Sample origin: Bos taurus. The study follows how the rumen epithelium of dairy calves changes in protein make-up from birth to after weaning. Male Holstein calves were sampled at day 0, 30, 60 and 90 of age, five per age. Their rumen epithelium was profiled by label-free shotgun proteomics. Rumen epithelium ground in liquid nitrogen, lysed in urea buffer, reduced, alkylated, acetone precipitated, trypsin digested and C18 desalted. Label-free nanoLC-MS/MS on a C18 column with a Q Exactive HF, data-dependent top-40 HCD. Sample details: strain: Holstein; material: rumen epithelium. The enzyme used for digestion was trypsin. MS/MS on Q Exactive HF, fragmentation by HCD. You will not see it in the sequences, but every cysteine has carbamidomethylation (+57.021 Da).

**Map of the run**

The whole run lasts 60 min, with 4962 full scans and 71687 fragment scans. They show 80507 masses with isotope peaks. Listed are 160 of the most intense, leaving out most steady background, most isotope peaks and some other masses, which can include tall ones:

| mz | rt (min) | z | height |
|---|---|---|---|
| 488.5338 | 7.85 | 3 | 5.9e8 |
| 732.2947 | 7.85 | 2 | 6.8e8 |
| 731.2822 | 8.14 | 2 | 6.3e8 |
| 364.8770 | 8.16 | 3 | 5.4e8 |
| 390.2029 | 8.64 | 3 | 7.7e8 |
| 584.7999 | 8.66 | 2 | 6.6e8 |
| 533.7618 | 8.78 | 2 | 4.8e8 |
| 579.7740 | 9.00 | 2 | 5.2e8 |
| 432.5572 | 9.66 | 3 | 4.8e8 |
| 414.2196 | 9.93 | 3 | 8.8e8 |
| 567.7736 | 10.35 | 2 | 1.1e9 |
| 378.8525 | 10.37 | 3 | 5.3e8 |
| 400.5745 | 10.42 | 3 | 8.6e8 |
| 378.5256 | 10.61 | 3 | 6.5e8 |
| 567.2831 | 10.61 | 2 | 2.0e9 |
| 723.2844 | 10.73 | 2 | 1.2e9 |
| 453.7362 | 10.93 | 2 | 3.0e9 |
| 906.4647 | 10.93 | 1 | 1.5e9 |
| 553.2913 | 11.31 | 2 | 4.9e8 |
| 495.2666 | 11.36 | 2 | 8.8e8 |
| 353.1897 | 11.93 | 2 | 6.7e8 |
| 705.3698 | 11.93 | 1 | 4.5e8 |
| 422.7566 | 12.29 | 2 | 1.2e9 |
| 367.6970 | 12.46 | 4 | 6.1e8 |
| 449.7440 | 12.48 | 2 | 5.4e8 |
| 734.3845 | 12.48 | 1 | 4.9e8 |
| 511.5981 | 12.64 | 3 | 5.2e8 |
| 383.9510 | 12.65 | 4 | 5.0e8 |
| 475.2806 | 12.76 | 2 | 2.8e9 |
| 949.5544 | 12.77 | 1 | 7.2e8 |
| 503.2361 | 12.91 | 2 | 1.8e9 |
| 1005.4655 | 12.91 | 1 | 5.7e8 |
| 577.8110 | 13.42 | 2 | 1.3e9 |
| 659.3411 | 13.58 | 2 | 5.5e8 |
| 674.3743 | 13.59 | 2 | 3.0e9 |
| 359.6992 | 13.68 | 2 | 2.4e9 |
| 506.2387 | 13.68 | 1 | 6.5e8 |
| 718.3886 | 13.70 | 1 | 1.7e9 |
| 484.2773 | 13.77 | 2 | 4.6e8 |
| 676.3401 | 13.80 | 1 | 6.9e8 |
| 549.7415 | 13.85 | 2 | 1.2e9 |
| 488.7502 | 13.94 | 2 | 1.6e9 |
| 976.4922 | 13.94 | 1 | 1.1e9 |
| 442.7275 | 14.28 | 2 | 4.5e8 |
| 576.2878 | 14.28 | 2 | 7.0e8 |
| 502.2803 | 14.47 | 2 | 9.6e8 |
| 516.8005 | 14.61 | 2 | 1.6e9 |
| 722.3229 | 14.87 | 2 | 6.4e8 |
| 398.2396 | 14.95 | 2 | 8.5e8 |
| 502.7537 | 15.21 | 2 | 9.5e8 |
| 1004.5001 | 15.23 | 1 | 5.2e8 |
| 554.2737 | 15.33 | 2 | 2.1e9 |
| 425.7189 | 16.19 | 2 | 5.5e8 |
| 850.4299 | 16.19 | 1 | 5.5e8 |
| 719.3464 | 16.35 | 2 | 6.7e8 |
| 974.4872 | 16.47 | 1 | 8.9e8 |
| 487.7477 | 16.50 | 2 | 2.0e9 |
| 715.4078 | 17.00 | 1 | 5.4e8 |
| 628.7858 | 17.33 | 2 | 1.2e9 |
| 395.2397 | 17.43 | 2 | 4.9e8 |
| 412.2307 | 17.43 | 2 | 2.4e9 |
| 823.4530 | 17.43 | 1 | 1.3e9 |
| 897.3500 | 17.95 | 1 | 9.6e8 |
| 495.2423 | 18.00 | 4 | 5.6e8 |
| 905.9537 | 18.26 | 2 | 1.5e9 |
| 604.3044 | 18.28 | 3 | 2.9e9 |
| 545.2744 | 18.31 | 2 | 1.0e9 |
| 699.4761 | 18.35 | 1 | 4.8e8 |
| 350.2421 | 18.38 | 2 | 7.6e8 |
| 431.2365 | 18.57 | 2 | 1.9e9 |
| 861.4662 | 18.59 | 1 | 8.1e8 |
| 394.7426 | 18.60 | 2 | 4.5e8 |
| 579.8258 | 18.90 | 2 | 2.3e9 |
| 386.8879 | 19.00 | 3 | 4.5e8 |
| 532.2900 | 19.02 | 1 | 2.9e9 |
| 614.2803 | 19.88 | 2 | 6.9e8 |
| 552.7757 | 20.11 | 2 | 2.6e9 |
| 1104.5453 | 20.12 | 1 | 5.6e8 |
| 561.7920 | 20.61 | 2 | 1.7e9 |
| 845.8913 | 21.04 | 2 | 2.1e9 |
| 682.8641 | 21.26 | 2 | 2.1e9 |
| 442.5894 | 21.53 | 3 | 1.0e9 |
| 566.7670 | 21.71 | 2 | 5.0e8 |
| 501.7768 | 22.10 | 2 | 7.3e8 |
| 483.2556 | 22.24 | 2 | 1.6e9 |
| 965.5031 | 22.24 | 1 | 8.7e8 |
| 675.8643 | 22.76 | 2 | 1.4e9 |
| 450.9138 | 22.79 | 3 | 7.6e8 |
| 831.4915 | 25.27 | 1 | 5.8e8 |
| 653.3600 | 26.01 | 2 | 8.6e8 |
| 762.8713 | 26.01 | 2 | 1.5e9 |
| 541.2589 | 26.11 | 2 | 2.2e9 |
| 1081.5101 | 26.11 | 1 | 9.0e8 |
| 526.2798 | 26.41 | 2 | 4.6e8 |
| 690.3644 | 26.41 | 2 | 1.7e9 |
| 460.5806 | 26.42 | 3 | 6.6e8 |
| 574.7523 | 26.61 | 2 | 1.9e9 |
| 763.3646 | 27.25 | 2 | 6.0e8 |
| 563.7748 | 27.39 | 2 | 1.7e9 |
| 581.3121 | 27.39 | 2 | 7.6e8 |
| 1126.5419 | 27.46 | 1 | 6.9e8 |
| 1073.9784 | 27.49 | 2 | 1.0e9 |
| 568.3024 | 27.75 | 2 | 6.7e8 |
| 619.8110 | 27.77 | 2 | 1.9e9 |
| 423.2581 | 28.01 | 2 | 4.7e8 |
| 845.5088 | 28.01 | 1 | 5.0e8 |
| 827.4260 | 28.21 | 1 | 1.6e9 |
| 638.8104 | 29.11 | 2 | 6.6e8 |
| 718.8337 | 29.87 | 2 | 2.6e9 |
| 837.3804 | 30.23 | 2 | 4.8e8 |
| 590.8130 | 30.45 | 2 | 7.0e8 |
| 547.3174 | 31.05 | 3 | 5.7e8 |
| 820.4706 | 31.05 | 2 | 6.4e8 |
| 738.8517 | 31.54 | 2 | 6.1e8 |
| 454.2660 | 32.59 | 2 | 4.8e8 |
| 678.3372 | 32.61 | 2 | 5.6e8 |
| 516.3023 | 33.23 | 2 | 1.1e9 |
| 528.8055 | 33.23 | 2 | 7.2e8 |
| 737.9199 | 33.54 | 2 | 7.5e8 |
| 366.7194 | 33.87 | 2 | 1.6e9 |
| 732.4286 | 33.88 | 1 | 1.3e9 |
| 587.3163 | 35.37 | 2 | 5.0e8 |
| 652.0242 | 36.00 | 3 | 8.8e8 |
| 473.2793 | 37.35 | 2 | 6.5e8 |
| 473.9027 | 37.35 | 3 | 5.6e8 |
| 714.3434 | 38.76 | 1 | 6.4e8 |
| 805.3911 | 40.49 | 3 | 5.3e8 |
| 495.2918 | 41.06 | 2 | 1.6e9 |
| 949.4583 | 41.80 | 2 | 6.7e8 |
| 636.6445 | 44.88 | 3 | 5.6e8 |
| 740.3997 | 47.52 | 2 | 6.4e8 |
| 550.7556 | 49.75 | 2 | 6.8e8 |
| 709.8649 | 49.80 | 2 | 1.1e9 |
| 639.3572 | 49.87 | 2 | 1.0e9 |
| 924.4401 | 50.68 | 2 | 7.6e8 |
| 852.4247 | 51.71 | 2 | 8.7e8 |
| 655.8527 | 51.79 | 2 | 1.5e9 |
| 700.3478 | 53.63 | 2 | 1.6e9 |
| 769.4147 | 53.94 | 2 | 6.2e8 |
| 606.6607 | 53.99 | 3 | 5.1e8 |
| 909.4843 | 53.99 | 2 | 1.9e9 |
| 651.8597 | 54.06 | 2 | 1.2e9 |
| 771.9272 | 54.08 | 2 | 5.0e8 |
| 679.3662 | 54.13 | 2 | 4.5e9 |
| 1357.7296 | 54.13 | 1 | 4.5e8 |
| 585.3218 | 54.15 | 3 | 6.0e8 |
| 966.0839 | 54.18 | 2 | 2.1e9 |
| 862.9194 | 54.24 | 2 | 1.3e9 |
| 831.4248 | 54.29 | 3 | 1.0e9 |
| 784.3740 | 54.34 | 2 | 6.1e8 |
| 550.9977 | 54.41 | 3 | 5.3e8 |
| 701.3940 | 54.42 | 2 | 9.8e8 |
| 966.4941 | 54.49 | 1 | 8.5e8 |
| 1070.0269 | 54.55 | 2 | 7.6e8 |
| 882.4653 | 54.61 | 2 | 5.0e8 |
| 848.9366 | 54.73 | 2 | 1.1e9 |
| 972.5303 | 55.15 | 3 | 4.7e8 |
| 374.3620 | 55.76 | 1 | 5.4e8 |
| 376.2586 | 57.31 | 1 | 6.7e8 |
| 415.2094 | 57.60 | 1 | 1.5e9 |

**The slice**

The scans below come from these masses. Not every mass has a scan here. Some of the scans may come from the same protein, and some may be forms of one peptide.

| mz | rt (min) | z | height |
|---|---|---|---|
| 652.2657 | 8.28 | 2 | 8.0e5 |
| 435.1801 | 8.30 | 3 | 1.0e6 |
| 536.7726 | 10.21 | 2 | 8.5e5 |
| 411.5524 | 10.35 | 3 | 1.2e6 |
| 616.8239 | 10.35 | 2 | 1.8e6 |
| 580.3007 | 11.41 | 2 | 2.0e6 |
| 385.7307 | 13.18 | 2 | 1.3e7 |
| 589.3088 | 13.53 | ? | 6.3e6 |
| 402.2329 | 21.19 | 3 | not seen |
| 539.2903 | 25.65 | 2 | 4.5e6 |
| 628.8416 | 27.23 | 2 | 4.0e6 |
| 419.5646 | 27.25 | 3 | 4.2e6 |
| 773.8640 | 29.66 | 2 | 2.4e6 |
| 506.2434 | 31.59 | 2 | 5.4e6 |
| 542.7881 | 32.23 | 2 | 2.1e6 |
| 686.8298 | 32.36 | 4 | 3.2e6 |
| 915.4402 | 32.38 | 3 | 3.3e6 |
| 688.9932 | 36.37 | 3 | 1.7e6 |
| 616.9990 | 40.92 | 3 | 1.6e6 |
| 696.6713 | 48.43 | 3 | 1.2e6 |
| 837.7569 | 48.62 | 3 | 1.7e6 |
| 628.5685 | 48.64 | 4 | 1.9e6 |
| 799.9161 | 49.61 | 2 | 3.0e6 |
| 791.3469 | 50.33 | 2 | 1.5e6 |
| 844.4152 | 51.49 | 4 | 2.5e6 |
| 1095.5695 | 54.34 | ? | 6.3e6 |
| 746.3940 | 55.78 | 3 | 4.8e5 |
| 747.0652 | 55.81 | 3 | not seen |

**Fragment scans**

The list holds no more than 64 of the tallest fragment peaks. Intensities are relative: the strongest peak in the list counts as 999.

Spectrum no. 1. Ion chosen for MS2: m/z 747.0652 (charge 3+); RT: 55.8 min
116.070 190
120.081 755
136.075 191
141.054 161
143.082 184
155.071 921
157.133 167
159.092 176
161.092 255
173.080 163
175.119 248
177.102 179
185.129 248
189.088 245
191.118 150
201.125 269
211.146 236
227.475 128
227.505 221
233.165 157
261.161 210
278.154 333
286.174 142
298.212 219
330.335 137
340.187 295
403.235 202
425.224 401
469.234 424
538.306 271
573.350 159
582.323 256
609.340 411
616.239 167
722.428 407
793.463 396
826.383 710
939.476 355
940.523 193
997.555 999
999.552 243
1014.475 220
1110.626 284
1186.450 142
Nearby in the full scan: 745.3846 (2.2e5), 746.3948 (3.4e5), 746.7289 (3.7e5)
Best candidate: STPLEELEDIIGFALALFMK picked at isotope +2
Est. probability: 0.99
From: Superkiller complex protein 3 (SKIC3, A0A3Q1M8Y4)
Marked peaks:
mz,ion
120.081,immonium F
157.133,internal AL-CO
161.092,a2
185.129,internal AL
189.088,b2
211.146,internal PL
233.165,internal LF-CO
261.161,internal LF
278.154,y2
298.212,internal LAL
340.187,internal PLE
403.235,internal FALA
425.224,y3
538.306,y4
609.340,y5
722.428,y6
793.463,y7
940.523,y8
997.555,y9
1014.475,b9
1110.626,y10

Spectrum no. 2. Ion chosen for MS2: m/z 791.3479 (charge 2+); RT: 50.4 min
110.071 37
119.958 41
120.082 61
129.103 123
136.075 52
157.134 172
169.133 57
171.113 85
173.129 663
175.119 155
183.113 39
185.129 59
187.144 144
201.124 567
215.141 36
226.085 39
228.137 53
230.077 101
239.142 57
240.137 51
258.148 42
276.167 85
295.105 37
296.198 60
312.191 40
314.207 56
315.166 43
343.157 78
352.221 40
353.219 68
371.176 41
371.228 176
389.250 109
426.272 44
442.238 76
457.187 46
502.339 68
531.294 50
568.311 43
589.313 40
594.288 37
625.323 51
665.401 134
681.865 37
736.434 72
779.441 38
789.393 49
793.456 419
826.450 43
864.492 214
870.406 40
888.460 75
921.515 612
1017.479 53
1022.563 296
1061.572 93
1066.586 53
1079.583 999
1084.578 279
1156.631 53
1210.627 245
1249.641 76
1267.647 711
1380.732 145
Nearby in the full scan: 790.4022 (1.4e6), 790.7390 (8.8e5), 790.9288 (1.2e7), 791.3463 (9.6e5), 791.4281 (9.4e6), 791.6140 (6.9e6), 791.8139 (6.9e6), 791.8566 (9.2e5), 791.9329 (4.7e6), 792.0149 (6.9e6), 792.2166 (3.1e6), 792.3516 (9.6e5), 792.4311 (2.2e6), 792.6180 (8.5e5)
Best candidate: ENSAYFEFFNDAK
Est. probability: 0.90
From: Dystonin (DST, A0AAA9SCC2)
Marked peaks:
mz,ion
120.082,immonium F
129.103,y1-H2O
136.075,immonium Y
201.124,y2-NH3
226.085,b2-H2O
315.166,y3-H2O
371.176,y6 2+
594.288,y5
870.406,y7
1017.479,y8
Probably co-isolated: AISNNEADAVTLDGGLVYEAGLKPNNLKPVVAEFHGTK (5+, m/z 791.21): b2 185.129, y4 442.238, y5 589.313, y7 789.393, y8 888.460, y10 1084.578

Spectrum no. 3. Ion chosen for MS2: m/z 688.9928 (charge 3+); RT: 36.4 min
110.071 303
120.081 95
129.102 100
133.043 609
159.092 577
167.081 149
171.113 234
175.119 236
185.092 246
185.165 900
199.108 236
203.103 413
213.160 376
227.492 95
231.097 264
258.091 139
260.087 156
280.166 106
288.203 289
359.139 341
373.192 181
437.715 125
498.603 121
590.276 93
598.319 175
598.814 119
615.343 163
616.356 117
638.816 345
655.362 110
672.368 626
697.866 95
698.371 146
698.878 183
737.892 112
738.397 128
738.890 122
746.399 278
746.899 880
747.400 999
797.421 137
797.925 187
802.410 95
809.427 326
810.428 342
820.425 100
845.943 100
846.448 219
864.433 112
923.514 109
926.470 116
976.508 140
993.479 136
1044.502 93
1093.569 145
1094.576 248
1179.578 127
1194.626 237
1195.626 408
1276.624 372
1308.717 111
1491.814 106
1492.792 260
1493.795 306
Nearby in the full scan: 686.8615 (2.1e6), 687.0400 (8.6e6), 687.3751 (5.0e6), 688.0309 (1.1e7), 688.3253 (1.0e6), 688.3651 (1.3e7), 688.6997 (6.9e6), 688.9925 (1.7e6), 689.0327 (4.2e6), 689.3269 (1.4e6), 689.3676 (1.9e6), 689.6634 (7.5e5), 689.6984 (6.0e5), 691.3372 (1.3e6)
Best candidate: TEWGSDLPSVESHLENHK
Est. probability: 0.90
From: Dystonin (DST, A0AAA9SCC2)
Marked peaks:
mz,ion
110.071,immonium H
129.102,y1-H2O
159.092,immonium W
203.103,a2
231.097,b2
638.816,y11 2+
864.433,y7
993.479,y8
1179.578,y10
1276.624,y11
Probably co-isolated: VICPTPSITGNLHGPTELR (3+, m/z 688.03): y1 175.119, b2 213.160, y2 288.203, b3 373.192, y5 615.343, y6 672.368, y7 809.427, y10 1093.569, y11 1194.626

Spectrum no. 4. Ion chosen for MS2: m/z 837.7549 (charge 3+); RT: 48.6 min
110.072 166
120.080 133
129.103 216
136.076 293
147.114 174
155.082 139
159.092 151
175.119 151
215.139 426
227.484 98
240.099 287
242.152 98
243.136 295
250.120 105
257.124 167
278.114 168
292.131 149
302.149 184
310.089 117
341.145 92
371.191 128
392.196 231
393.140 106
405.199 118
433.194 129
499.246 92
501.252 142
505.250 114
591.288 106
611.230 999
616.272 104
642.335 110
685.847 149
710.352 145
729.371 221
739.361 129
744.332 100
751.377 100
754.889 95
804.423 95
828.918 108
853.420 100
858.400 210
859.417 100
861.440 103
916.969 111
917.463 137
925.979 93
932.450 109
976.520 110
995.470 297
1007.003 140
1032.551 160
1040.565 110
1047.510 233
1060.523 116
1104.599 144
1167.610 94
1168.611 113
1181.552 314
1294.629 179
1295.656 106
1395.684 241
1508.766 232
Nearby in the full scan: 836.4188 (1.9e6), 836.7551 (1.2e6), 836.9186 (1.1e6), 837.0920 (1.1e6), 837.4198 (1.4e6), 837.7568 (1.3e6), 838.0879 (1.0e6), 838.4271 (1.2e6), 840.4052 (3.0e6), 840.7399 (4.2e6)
Best candidate: IEQQYQNVLTLWHESHINMK
Est. probability: 0.99
From: Dystonin (DST, A0AAA9SCC2)
Marked peaks:
mz,ion
110.072,immonium H
129.103,y1-H2O
136.076,immonium Y
147.114,y1
159.092,immonium W
215.139,a2
243.136,b2
257.124,internal QQ
292.131,internal QY
371.191,b3
392.196,y3
499.246,b4
591.288,y9 2+
642.335,y5
729.371,y6
754.889,y12 2+
804.423,y13 2+
858.400,y7
861.440,y14 2+
916.969,y15-NH3 2+
917.463,y15-NH3 2+ 13C
995.470,y8
1007.003,y16 2+
1060.523,b17 2+
1181.552,y9
1294.629,y10
1395.684,y11
1508.766,y12

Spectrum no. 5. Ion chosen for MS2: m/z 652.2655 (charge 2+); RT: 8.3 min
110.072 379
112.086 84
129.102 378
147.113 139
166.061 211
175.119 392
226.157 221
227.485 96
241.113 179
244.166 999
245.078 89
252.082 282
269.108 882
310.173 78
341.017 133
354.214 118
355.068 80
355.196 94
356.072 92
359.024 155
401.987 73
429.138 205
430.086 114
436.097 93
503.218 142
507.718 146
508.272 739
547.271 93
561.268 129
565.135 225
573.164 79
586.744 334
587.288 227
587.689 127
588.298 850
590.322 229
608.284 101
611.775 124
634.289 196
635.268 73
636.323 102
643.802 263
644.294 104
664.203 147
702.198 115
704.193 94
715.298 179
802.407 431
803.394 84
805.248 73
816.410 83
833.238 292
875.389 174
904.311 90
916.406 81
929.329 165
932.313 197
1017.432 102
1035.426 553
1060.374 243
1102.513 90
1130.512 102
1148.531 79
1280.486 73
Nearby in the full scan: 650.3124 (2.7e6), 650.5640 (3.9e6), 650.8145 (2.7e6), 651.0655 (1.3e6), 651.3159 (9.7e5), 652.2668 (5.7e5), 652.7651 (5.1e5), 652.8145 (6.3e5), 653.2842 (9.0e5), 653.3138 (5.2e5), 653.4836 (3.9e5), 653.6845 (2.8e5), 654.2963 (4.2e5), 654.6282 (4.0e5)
Best candidate: MHCCDEVQPK
Est. probability: 0.99
From: DNA replication licensing factor MCM6 (MCM6, Q2KIZ8)
Marked peaks:
mz,ion
110.072,immonium H
129.102,y1-H2O
147.113,y1
226.157,y2-H2O
241.113,a2
244.166,y2
269.108,b2
354.214,y3-H2O
355.196,y3-NH3
429.138,b3
436.097,internal CCD
586.744,y9 2+
704.193,b5
805.248,a6
833.238,b6
875.389,y7
904.311,a7
932.313,b7
1017.432,y8-H2O
1035.426,y8
1060.374,b8

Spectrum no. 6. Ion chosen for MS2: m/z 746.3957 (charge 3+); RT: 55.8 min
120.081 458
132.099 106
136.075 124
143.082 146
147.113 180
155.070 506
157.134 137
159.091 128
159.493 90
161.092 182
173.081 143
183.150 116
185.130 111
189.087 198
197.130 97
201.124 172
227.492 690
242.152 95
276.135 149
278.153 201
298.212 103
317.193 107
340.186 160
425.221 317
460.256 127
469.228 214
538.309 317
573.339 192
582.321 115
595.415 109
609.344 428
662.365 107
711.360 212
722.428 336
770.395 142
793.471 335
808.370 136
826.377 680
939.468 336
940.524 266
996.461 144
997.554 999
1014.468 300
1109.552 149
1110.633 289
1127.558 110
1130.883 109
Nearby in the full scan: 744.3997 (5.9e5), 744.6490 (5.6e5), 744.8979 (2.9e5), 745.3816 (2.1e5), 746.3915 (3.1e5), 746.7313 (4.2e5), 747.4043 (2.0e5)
Best candidate: STPLEELEDIIGFALALFMK
Est. probability: 0.99
From: Superkiller complex protein 3 (SKIC3, A0A3Q1M8Y4)
Marked peaks:
mz,ion
120.081,immonium F
147.113,y1
157.134,internal AL-CO
161.092,a2
185.130,internal AL
189.087,b2
276.135,internal GFA
278.153,y2
298.212,internal LAL
340.186,internal PLE
425.221,y3
469.228,internal PLEE
538.309,y4
609.344,y5
711.360,internal PLEELE
722.428,y6
770.395,b7
793.471,y7
940.524,y8
996.461,b9-H2O
997.554,y9
1014.468,b9
1109.552,b10-H2O
1110.633,y10
1127.558,b10

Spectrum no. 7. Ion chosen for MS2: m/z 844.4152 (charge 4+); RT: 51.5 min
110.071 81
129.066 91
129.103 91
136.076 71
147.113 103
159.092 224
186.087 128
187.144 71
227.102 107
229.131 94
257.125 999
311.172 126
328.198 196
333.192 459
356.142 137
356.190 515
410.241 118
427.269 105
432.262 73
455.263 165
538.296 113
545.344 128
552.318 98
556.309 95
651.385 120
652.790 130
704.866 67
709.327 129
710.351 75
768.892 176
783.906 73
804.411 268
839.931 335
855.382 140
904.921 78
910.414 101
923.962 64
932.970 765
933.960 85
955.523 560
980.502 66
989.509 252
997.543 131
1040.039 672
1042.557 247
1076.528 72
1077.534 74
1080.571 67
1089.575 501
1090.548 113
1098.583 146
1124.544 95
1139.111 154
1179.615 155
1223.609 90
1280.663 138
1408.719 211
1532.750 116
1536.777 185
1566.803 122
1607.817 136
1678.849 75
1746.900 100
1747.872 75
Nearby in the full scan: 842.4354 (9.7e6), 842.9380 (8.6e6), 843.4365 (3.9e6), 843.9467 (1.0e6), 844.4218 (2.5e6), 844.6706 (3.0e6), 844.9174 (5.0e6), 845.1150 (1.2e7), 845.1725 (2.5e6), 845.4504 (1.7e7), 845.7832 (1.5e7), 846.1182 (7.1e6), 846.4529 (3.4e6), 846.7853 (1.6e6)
Best candidate: KMGEDMHTIGFGIYEVPEELTGQTNIHLSK
Est. probability: 0.60
Lower-ranked matches: none of these, probability 0.40
From: Calpain-2 catalytic subunit (CAPN2, Q27971), if the peptide is right
Marked peaks:
mz,ion
110.071,immonium H
129.103,y1-H2O
136.076,immonium Y
147.113,y1
333.192,y9 3+
652.790,b12 2+
709.327,b13 2+
783.906,y14 2+
855.382,b15 2+
904.921,b16 2+
980.502,y9-NH3
997.543,y9
1080.571,y10-H2O
1098.583,y10
1566.803,y14
Probably co-isolated: AGQVVTIWAAGAGATHSPPTDLVWK (3+, m/z 845.11): b2 129.066, b3 257.125, b4 356.190, y3 432.262, b5 455.263, y4 545.344, b6 556.309, y8 955.523, y9 1042.557, y10 1179.615, y11 1280.663, y13 1408.719, y15 1536.777, y16 1607.817, y17 1678.849

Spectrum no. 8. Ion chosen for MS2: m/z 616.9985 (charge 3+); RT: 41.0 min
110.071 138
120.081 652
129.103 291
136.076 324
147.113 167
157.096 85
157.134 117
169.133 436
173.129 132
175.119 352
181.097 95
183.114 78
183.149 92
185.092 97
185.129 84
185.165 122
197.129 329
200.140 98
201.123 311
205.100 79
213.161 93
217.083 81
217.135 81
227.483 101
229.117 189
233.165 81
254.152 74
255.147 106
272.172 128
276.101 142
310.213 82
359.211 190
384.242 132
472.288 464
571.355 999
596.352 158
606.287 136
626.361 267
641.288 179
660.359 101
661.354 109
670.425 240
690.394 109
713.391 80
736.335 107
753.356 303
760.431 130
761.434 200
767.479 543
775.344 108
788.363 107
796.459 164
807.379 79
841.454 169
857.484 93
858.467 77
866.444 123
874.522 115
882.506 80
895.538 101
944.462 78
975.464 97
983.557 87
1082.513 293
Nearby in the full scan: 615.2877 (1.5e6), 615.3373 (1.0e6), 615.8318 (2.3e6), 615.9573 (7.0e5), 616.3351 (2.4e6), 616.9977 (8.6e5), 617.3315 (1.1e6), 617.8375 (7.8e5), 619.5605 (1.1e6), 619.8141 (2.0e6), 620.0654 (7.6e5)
Best candidate: KYEQGFITDPVVLSPR
Est. probability: 0.99
From: Inosine-5'-monophosphate dehydrogenase 2 (IMPDH2, Q3SWY3)
Marked peaks:
mz,ion
120.081,immonium F
136.076,immonium Y
157.096,internal SP-CO
169.133,internal PV-CO
173.129,internal LS-CO
175.119,y1
183.114,internal LS-H2O
185.092,internal SP
185.165,internal VL-CO
197.129,internal PV
201.123,internal LS
213.161,internal VL
217.083,internal TD
255.147,y2-NH3
272.172,y2
384.242,y7 2+
472.288,y4
571.355,y5
606.287,b5
670.425,y6
736.335,b6-NH3
753.356,b6
767.479,y7
866.444,b7
882.506,y8
983.557,y9
1082.513,b9

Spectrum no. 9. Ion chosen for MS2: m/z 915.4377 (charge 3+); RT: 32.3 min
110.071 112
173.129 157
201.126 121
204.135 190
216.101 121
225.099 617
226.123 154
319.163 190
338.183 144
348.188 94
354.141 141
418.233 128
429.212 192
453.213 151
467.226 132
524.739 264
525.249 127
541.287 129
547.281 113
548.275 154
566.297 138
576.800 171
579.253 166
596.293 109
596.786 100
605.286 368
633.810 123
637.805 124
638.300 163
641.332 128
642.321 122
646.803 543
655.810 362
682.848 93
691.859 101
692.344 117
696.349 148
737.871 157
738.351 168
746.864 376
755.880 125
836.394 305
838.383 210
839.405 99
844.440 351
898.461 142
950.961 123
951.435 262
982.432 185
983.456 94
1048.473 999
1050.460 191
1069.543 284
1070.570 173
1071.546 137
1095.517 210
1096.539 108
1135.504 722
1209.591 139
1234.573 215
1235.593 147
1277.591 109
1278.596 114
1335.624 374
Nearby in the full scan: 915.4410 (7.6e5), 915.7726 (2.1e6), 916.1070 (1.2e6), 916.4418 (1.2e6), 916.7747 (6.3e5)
Best candidate: TN[Deamidated]HIGHTGYLNTVTVSPDGSLCASGGK
Est. probability: 0.95
From: Small ribosomal subunit protein RACK1 (RACK1, P63243)
Marked peaks:
mz,ion
110.071,immonium H
204.135,y2
348.188,y4
354.141,b3
467.226,b4
524.739,y11 2+
579.253,y6
605.286,b11 2+
646.803,b12-H2O 2+
655.810,b12 2+
692.344,y7
696.349,b13-H2O 2+
746.864,b14-H2O 2+
755.880,b14 2+
836.394,y9
951.435,y10
982.432,b9
983.456,b19 2+
1048.473,y11
1095.517,b10
1135.504,y12
1234.573,y13
1335.624,y14

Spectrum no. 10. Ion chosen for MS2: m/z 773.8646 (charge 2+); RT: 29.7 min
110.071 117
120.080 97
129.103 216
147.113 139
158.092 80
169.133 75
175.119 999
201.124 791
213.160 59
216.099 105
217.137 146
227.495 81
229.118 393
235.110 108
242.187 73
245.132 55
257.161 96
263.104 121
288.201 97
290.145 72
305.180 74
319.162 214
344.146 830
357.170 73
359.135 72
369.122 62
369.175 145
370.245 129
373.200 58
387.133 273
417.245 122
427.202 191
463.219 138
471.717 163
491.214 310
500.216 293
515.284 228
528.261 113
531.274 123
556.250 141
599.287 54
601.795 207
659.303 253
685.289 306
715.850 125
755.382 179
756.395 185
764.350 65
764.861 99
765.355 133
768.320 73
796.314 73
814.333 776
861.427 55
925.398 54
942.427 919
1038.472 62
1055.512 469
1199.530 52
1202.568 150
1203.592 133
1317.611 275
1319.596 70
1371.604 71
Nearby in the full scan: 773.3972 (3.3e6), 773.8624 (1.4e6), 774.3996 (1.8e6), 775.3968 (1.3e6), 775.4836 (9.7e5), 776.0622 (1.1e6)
Best candidate: DIDFLKEEEHDR picked at isotope +1
Est. probability: 0.99
From: Inosine-5'-monophosphate dehydrogenase 2 (IMPDH2, Q3SWY3)
Marked peaks:
mz,ion
110.071,immonium H
120.080,immonium F
158.092,y1-NH3
175.119,y1
201.124,a2
229.118,b2
235.110,internal DF-CO
242.187,internal LK
263.104,internal DF
290.145,y2
344.146,b3
427.202,y3
463.219,a4
471.717,y7 2+
491.214,b4
528.261,y8 2+
556.250,y4
601.795,y9 2+
659.303,y10 2+
685.289,y5
715.850,y11 2+
764.350,prec-H2O 2+
796.314,y6-H2O
814.333,y6
861.427,b7
925.398,y7-NH3
942.427,y7
1055.512,y8
1202.568,y9
1317.611,y10
1371.604,b11

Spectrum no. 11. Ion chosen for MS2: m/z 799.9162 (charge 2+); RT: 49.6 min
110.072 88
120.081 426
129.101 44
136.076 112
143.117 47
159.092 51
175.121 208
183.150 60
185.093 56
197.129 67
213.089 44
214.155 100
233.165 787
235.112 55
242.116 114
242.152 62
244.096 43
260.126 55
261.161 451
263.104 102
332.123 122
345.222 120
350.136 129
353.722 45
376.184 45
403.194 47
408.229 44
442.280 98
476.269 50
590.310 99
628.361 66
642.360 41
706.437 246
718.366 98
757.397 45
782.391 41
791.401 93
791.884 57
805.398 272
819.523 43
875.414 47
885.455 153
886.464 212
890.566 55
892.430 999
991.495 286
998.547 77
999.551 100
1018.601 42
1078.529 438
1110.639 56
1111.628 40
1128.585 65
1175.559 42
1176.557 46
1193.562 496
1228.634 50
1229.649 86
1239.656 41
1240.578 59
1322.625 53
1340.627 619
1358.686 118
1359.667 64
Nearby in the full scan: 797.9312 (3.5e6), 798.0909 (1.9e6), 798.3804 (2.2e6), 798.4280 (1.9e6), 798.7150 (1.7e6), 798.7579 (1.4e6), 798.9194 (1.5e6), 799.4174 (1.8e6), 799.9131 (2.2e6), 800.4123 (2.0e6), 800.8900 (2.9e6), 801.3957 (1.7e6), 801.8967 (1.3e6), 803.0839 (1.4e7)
Best candidate: QLETELGAEWPGLR
Est. probability: 0.99
From: Sepiapterin reductase (SPR, Q17QK8)
Marked peaks:
mz,ion
159.092,immonium W
175.121,y1
214.155,a2
242.152,b2
345.222,y3
442.280,y4
628.361,y5
757.397,y6
791.401,prec-NH3 2+
885.455,y8
998.547,y9
1228.634,y11
1340.627,y12-NH3
Probably co-isolated: FLFDSVSSQNMGLR (2+, m/z 800.89): b2 261.161, b3 408.229, y4 476.269, y5 590.310, y6 718.366, y7 805.398, y8 892.430, y11 1193.562

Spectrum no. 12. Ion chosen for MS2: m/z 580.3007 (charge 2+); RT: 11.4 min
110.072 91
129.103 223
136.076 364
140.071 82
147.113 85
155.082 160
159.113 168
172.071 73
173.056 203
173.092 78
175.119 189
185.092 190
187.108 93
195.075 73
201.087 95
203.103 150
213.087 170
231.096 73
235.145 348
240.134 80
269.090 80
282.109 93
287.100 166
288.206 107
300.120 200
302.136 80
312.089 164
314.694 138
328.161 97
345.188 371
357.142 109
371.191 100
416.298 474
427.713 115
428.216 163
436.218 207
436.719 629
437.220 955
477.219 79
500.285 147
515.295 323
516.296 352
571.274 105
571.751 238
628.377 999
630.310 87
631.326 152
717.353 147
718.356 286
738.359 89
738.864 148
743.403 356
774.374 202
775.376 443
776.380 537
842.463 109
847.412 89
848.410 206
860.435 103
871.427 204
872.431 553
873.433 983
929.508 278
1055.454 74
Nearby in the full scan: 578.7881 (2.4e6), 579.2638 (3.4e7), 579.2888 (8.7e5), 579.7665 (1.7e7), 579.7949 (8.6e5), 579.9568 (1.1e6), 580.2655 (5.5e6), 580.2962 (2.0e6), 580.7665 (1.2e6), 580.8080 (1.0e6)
Best candidate: ETSVDPDLRK
Est. probability: 0.99
From: Sepiapterin reductase (SPR, Q17QK8)
Marked peaks:
mz,ion
129.103,y1-H2O
147.113,y1
203.103,a2
213.087,b2-H2O
231.096,b2
300.120,b3-H2O
302.136,internal SVD
314.694,y5 2+
416.298,y3
628.377,y5
743.403,y6
842.463,y7
929.508,y8

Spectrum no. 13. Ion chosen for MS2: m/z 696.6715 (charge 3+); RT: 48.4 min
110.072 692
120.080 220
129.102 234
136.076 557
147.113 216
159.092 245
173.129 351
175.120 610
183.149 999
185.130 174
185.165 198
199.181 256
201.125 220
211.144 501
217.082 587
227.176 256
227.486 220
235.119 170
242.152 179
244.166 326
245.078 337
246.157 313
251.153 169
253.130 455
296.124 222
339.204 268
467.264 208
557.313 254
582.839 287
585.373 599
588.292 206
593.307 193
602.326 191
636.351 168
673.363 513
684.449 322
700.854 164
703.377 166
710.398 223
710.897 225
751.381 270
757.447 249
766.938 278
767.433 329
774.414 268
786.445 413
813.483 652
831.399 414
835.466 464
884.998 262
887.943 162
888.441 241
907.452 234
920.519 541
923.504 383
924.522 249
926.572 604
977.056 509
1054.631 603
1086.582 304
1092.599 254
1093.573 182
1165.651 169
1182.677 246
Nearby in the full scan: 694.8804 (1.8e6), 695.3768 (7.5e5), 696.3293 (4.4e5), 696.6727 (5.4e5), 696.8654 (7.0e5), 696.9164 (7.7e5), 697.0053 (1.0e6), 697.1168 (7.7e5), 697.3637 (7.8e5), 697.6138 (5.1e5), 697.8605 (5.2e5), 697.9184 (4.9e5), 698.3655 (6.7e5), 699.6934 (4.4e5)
Best candidate: ESPLCTAGWYHLAEAQVR
Est. probability: 0.99
From: Superkiller complex protein 3 (SKIC3, A0A3Q1M8Y4)
Marked peaks:
mz,ion
110.072,immonium H
136.076,immonium Y
159.092,immonium W
175.120,y1
217.082,b2
296.124,b3-H2O
602.326,y5
673.363,y6
700.854,y12 2+
751.381,y13 2+
786.445,y7
831.399,y14 2+
887.943,y15 2+
888.441,y15 2+ 13C
923.504,y8
1086.582,y9

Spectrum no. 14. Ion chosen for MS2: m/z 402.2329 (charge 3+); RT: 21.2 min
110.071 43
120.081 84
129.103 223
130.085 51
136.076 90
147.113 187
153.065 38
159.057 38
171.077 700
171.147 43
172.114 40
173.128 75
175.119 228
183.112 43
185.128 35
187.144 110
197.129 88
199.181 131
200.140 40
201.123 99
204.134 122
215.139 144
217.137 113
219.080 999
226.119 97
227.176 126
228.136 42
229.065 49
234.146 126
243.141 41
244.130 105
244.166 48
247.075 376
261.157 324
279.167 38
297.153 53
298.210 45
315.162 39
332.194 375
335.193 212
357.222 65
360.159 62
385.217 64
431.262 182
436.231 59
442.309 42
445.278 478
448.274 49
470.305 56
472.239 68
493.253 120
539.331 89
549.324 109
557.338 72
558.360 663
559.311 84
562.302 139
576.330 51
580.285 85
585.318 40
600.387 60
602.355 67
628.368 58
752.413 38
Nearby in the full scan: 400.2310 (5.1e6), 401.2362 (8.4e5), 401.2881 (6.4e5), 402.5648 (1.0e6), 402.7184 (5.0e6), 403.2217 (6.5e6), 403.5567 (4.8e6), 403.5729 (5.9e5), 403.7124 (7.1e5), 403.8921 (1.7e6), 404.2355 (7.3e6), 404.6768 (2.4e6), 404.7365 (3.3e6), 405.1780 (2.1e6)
Best candidate: LKDDLATITSK
Est. probability: 0.90
From: Dystonin (DST, A0AAA9SCC2)
Marked peaks:
mz,ion
129.103,y1-H2O
130.085,y1-NH3
147.113,y1
234.146,y2
335.193,y3
448.274,y4
472.239,b4
549.324,y5
585.318,b5
602.355,y6-H2O

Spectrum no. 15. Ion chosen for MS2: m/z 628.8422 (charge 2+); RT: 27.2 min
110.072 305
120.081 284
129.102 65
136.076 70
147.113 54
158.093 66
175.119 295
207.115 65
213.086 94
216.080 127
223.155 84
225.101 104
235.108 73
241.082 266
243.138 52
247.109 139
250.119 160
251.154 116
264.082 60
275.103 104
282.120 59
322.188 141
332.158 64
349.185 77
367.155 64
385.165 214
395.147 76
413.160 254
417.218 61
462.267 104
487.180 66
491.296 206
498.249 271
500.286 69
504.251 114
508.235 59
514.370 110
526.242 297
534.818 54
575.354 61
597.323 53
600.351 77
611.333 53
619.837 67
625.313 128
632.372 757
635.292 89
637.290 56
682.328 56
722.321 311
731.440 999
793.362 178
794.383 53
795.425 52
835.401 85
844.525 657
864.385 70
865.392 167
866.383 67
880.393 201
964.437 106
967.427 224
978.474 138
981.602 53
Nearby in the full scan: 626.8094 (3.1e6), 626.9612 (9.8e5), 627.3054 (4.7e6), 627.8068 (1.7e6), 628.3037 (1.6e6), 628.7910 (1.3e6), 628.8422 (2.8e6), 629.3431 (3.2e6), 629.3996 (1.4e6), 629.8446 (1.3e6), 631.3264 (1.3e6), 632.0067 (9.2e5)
Best candidate: MGSHLVGIISSR
Est. probability: 0.99
From: Inosine-5'-monophosphate dehydrogenase 2 (IMPDH2, Q3SWY3)
Marked peaks:
mz,ion
110.072,immonium H
158.093,y1-NH3
175.119,y1
282.120,internal GSH
332.158,y3-NH3
349.185,y3
385.165,a4
395.147,b4-H2O
413.160,b4
462.267,y4
491.296,y9 2+
498.249,a5
508.235,b5-H2O
526.242,b5
534.818,y10 2+
575.354,y5
619.837,prec-H2O 2+
625.313,b6
632.372,y6
682.328,b7
731.440,y7
795.425,b8
844.525,y8
Probably co-isolated: AAFSSASMSGGAGR (2+, m/z 628.79): y5 417.218, y6 504.251, y7 635.292, y8 722.321, y9 793.362, y10 880.393, y11 967.427

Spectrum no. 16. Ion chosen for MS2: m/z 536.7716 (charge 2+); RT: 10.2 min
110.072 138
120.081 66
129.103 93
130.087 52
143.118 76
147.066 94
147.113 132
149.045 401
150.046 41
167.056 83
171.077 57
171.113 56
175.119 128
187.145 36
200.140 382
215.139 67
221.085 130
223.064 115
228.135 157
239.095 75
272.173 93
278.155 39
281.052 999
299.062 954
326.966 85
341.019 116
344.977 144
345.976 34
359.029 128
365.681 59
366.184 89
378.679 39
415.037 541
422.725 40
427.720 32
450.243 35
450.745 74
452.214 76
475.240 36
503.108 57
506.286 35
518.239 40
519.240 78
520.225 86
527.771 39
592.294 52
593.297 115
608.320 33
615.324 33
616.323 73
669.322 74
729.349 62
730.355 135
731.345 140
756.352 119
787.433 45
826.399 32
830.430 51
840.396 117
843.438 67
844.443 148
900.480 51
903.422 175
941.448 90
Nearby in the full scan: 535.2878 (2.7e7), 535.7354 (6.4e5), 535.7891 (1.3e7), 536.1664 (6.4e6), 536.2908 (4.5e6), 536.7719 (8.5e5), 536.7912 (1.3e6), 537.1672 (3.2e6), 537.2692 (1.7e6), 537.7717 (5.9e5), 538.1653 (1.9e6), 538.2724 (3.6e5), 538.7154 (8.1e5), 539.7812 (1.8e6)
Best candidate: IEQAHEAFK
Est. probability: 0.90
From: Superkiller complex protein 3 (SKIC3, A0A3Q1M8Y4)
Marked peaks:
mz,ion
110.072,immonium H
120.081,immonium F
129.103,y1-H2O
130.087,y1-NH3
147.113,y1
215.139,a2
527.771,prec-H2O 2+
830.430,y7
941.448,y8-H2O

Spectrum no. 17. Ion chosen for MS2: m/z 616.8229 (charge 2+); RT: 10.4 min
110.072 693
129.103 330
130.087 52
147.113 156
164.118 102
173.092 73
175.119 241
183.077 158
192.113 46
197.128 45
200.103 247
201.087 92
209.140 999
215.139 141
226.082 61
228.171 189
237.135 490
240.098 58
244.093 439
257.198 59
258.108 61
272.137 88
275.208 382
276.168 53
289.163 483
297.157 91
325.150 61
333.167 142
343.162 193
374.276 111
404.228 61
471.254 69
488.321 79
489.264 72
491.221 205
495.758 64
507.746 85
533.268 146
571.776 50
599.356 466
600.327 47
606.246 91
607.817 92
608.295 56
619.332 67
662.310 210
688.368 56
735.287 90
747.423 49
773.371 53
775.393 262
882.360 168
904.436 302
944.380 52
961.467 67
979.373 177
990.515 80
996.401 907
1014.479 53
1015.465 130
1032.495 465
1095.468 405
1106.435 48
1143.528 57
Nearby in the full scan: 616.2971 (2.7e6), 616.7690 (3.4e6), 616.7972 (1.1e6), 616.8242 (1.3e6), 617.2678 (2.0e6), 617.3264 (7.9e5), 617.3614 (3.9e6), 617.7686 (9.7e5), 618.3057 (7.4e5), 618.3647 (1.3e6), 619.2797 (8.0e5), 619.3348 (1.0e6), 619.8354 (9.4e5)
Best candidate: AQKELEEQTR picked at isotope +1
Est. probability: 0.90
Marked peaks:
mz,ion
175.119,y1
183.077,b2-NH3
200.103,b2
276.168,y2
404.228,y3
533.268,y4
662.310,y5
775.393,y6
904.436,y7

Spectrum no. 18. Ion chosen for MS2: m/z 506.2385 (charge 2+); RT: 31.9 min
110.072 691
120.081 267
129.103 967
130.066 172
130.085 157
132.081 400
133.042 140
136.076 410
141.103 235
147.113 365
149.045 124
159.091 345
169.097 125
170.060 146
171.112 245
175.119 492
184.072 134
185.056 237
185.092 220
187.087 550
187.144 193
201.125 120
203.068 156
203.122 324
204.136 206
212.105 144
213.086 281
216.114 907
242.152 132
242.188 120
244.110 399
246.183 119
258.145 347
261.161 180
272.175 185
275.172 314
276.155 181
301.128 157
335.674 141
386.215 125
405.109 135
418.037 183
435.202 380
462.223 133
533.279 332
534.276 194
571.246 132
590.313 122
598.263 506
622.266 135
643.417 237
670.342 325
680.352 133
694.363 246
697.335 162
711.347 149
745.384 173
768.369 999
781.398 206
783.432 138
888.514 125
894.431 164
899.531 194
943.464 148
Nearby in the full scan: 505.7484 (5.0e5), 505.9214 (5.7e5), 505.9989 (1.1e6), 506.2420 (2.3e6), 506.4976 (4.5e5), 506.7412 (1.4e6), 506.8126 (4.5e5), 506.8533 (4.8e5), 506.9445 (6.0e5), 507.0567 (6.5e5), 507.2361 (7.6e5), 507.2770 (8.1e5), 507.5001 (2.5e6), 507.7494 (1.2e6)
Best candidate: GWGLYCAGK
Est. probability: 0.99
From: Sepiapterin reductase (SPR, Q17QK8)
Marked peaks:
mz,ion
129.103,y1-H2O
130.085,y1-NH3
133.042,immonium C(cam)
136.076,immonium Y
147.113,y1
159.091,immonium W
204.136,y2
216.114,a2
244.110,b2
258.145,y3-NH3
275.172,y3
301.128,b3
435.202,y4
598.263,y5
711.347,y6
768.369,y7
Probably co-isolated: DDNNLCLHFNPR (3+, m/z 505.57): y1 175.119, y3 386.215, y4 533.279, y5 670.342, y6 783.432

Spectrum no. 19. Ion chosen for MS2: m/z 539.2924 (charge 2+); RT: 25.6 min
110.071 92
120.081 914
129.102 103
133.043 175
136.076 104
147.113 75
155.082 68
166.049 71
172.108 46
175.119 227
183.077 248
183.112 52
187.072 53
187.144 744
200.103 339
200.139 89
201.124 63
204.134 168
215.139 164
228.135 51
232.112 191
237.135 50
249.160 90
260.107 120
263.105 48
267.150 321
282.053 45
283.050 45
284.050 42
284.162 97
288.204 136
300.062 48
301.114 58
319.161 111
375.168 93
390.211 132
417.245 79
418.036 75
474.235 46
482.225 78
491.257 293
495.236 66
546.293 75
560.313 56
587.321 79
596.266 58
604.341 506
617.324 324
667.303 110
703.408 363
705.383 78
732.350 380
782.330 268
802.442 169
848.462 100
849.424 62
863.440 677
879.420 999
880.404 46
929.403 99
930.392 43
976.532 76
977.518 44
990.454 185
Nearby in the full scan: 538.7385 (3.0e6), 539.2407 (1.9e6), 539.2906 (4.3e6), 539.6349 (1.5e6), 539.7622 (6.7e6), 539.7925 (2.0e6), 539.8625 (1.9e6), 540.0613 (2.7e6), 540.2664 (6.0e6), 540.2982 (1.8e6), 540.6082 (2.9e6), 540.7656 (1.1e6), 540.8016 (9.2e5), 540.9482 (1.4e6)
Best candidate: TLCVLTGASR
Est. probability: 0.99
From: Sepiapterin reductase (SPR, Q17QK8)
Marked peaks:
mz,ion
133.043,immonium C(cam)
175.119,y1
187.144,a2
215.139,b2
375.168,b3
390.211,y4
474.235,b4
491.257,y5
587.321,b5
604.341,y6
703.408,y7
863.440,y8
976.532,y9
Probably co-isolated: FFDANYDGK (2+, m/z 538.74): y1 147.113, y2 204.134, y3 319.161, y4 482.225, y5 596.266, y6 667.303, y7 782.330, y8 929.403

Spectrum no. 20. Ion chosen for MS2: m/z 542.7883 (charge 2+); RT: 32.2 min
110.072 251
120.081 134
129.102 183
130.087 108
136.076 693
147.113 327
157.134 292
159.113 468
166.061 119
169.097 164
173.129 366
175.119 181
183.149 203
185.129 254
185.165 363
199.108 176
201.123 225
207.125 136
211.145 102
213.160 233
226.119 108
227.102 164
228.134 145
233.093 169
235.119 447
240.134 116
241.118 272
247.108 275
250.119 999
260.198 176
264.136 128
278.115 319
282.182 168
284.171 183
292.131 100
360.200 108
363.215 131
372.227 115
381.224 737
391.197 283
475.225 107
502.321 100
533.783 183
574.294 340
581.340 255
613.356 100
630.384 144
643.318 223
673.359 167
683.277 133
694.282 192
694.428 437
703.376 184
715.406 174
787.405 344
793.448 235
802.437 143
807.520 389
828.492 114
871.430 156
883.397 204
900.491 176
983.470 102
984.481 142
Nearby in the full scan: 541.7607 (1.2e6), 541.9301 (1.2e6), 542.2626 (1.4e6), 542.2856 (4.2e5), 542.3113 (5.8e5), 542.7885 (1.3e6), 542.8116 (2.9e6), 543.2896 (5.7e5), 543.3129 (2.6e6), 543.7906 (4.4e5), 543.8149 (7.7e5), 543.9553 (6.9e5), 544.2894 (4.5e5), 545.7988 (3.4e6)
Best candidate: QYYQELLK
Est. probability: 0.99
From: Dystonin (DST, A0AAA9SCC2)
Marked peaks:
mz,ion
129.102,y1-H2O
130.087,y1-NH3
136.076,immonium Y
147.113,y1
260.198,y2
264.136,a2
292.131,b2
502.321,y4
533.783,prec-H2O 2+
613.356,y5-NH3
630.384,y5
694.282,b5-H2O
793.448,y6

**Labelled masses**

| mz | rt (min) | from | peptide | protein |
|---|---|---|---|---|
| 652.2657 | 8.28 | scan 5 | MHCCDEVQPK | MCM6 |
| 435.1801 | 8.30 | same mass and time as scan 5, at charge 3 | MHCCDEVQPK | MCM6 |
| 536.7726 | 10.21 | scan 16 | IEQAHEAFK | SKIC3 |
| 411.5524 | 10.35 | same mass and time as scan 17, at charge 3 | AQKELEEQTR picked at isotope +1 | - |
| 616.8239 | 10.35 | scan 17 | AQKELEEQTR picked at isotope +1 | - |
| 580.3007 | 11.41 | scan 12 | ETSVDPDLRK | SPR |
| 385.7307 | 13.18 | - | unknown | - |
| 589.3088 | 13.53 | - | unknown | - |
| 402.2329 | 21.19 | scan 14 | LKDDLATITSK | DST |
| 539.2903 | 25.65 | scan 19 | TLCVLTGASR | SPR |
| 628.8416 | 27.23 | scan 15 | MGSHLVGIISSR | IMPDH2 |
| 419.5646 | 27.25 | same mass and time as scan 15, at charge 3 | MGSHLVGIISSR | IMPDH2 |
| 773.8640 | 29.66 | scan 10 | DIDFLKEEEHDR picked at isotope +1 | IMPDH2 |
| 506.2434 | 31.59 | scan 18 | GWGLYCAGK | SPR |
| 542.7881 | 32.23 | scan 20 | QYYQELLK | DST |
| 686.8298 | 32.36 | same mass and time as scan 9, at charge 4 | TN[Deamidated]HIGHTGYLNTVTVSPDGSLCASGGK | RACK1 |
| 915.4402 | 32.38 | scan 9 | TN[Deamidated]HIGHTGYLNTVTVSPDGSLCASGGK | RACK1 |
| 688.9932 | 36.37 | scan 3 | TEWGSDLPSVESHLENHK | DST |
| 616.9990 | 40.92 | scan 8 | KYEQGFITDPVVLSPR | IMPDH2 |
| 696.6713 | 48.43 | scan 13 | ESPLCTAGWYHLAEAQVR | SKIC3 |
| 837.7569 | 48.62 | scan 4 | IEQQYQNVLTLWHESHINMK | DST |
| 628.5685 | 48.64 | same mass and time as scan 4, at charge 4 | IEQQYQNVLTLWHESHINMK | DST |
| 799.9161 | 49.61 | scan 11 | QLETELGAEWPGLR | SPR |
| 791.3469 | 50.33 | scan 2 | ENSAYFEFFNDAK | DST |
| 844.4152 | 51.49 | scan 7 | KMGEDMHTIGFGIYEVPEELTGQTNIHLSK (uncertain) | CAPN2, if the peptide is right |
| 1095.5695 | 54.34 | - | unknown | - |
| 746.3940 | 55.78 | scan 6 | STPLEELEDIIGFALALFMK | SKIC3 |
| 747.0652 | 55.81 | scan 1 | STPLEELEDIIGFALALFMK picked at isotope +2 | SKIC3 |

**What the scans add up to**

- Scans 1, 6, 13 and 16: 3 peptides of Superkiller complex protein 3 (SKIC3, A0A3Q1M8Y4). These scans cover residues 510-527, 1086-1094 and 1254-1273 of its 1772 residues.
- Scans 2, 3, 4, 14 and 20: 5 peptides of Dystonin (DST, A0AAA9SCC2). These scans cover residues 721-738, 899-911, 1051-1070, 1142-1149 and 1215-1225 of its 7665 residues.
- Scans 8, 10 and 15: 3 peptides of Inosine-5'-monophosphate dehydrogenase 2 (IMPDH2, Q3SWY3). These scans cover residues 109-124 and 150-173 of its 514 residues.
- Scans 11, 12, 18 and 19: 4 peptides of Sepiapterin reductase (SPR, Q17QK8). These scans cover residues 14-23, 55-68, 172-180 and 217-226 of its 267 residues.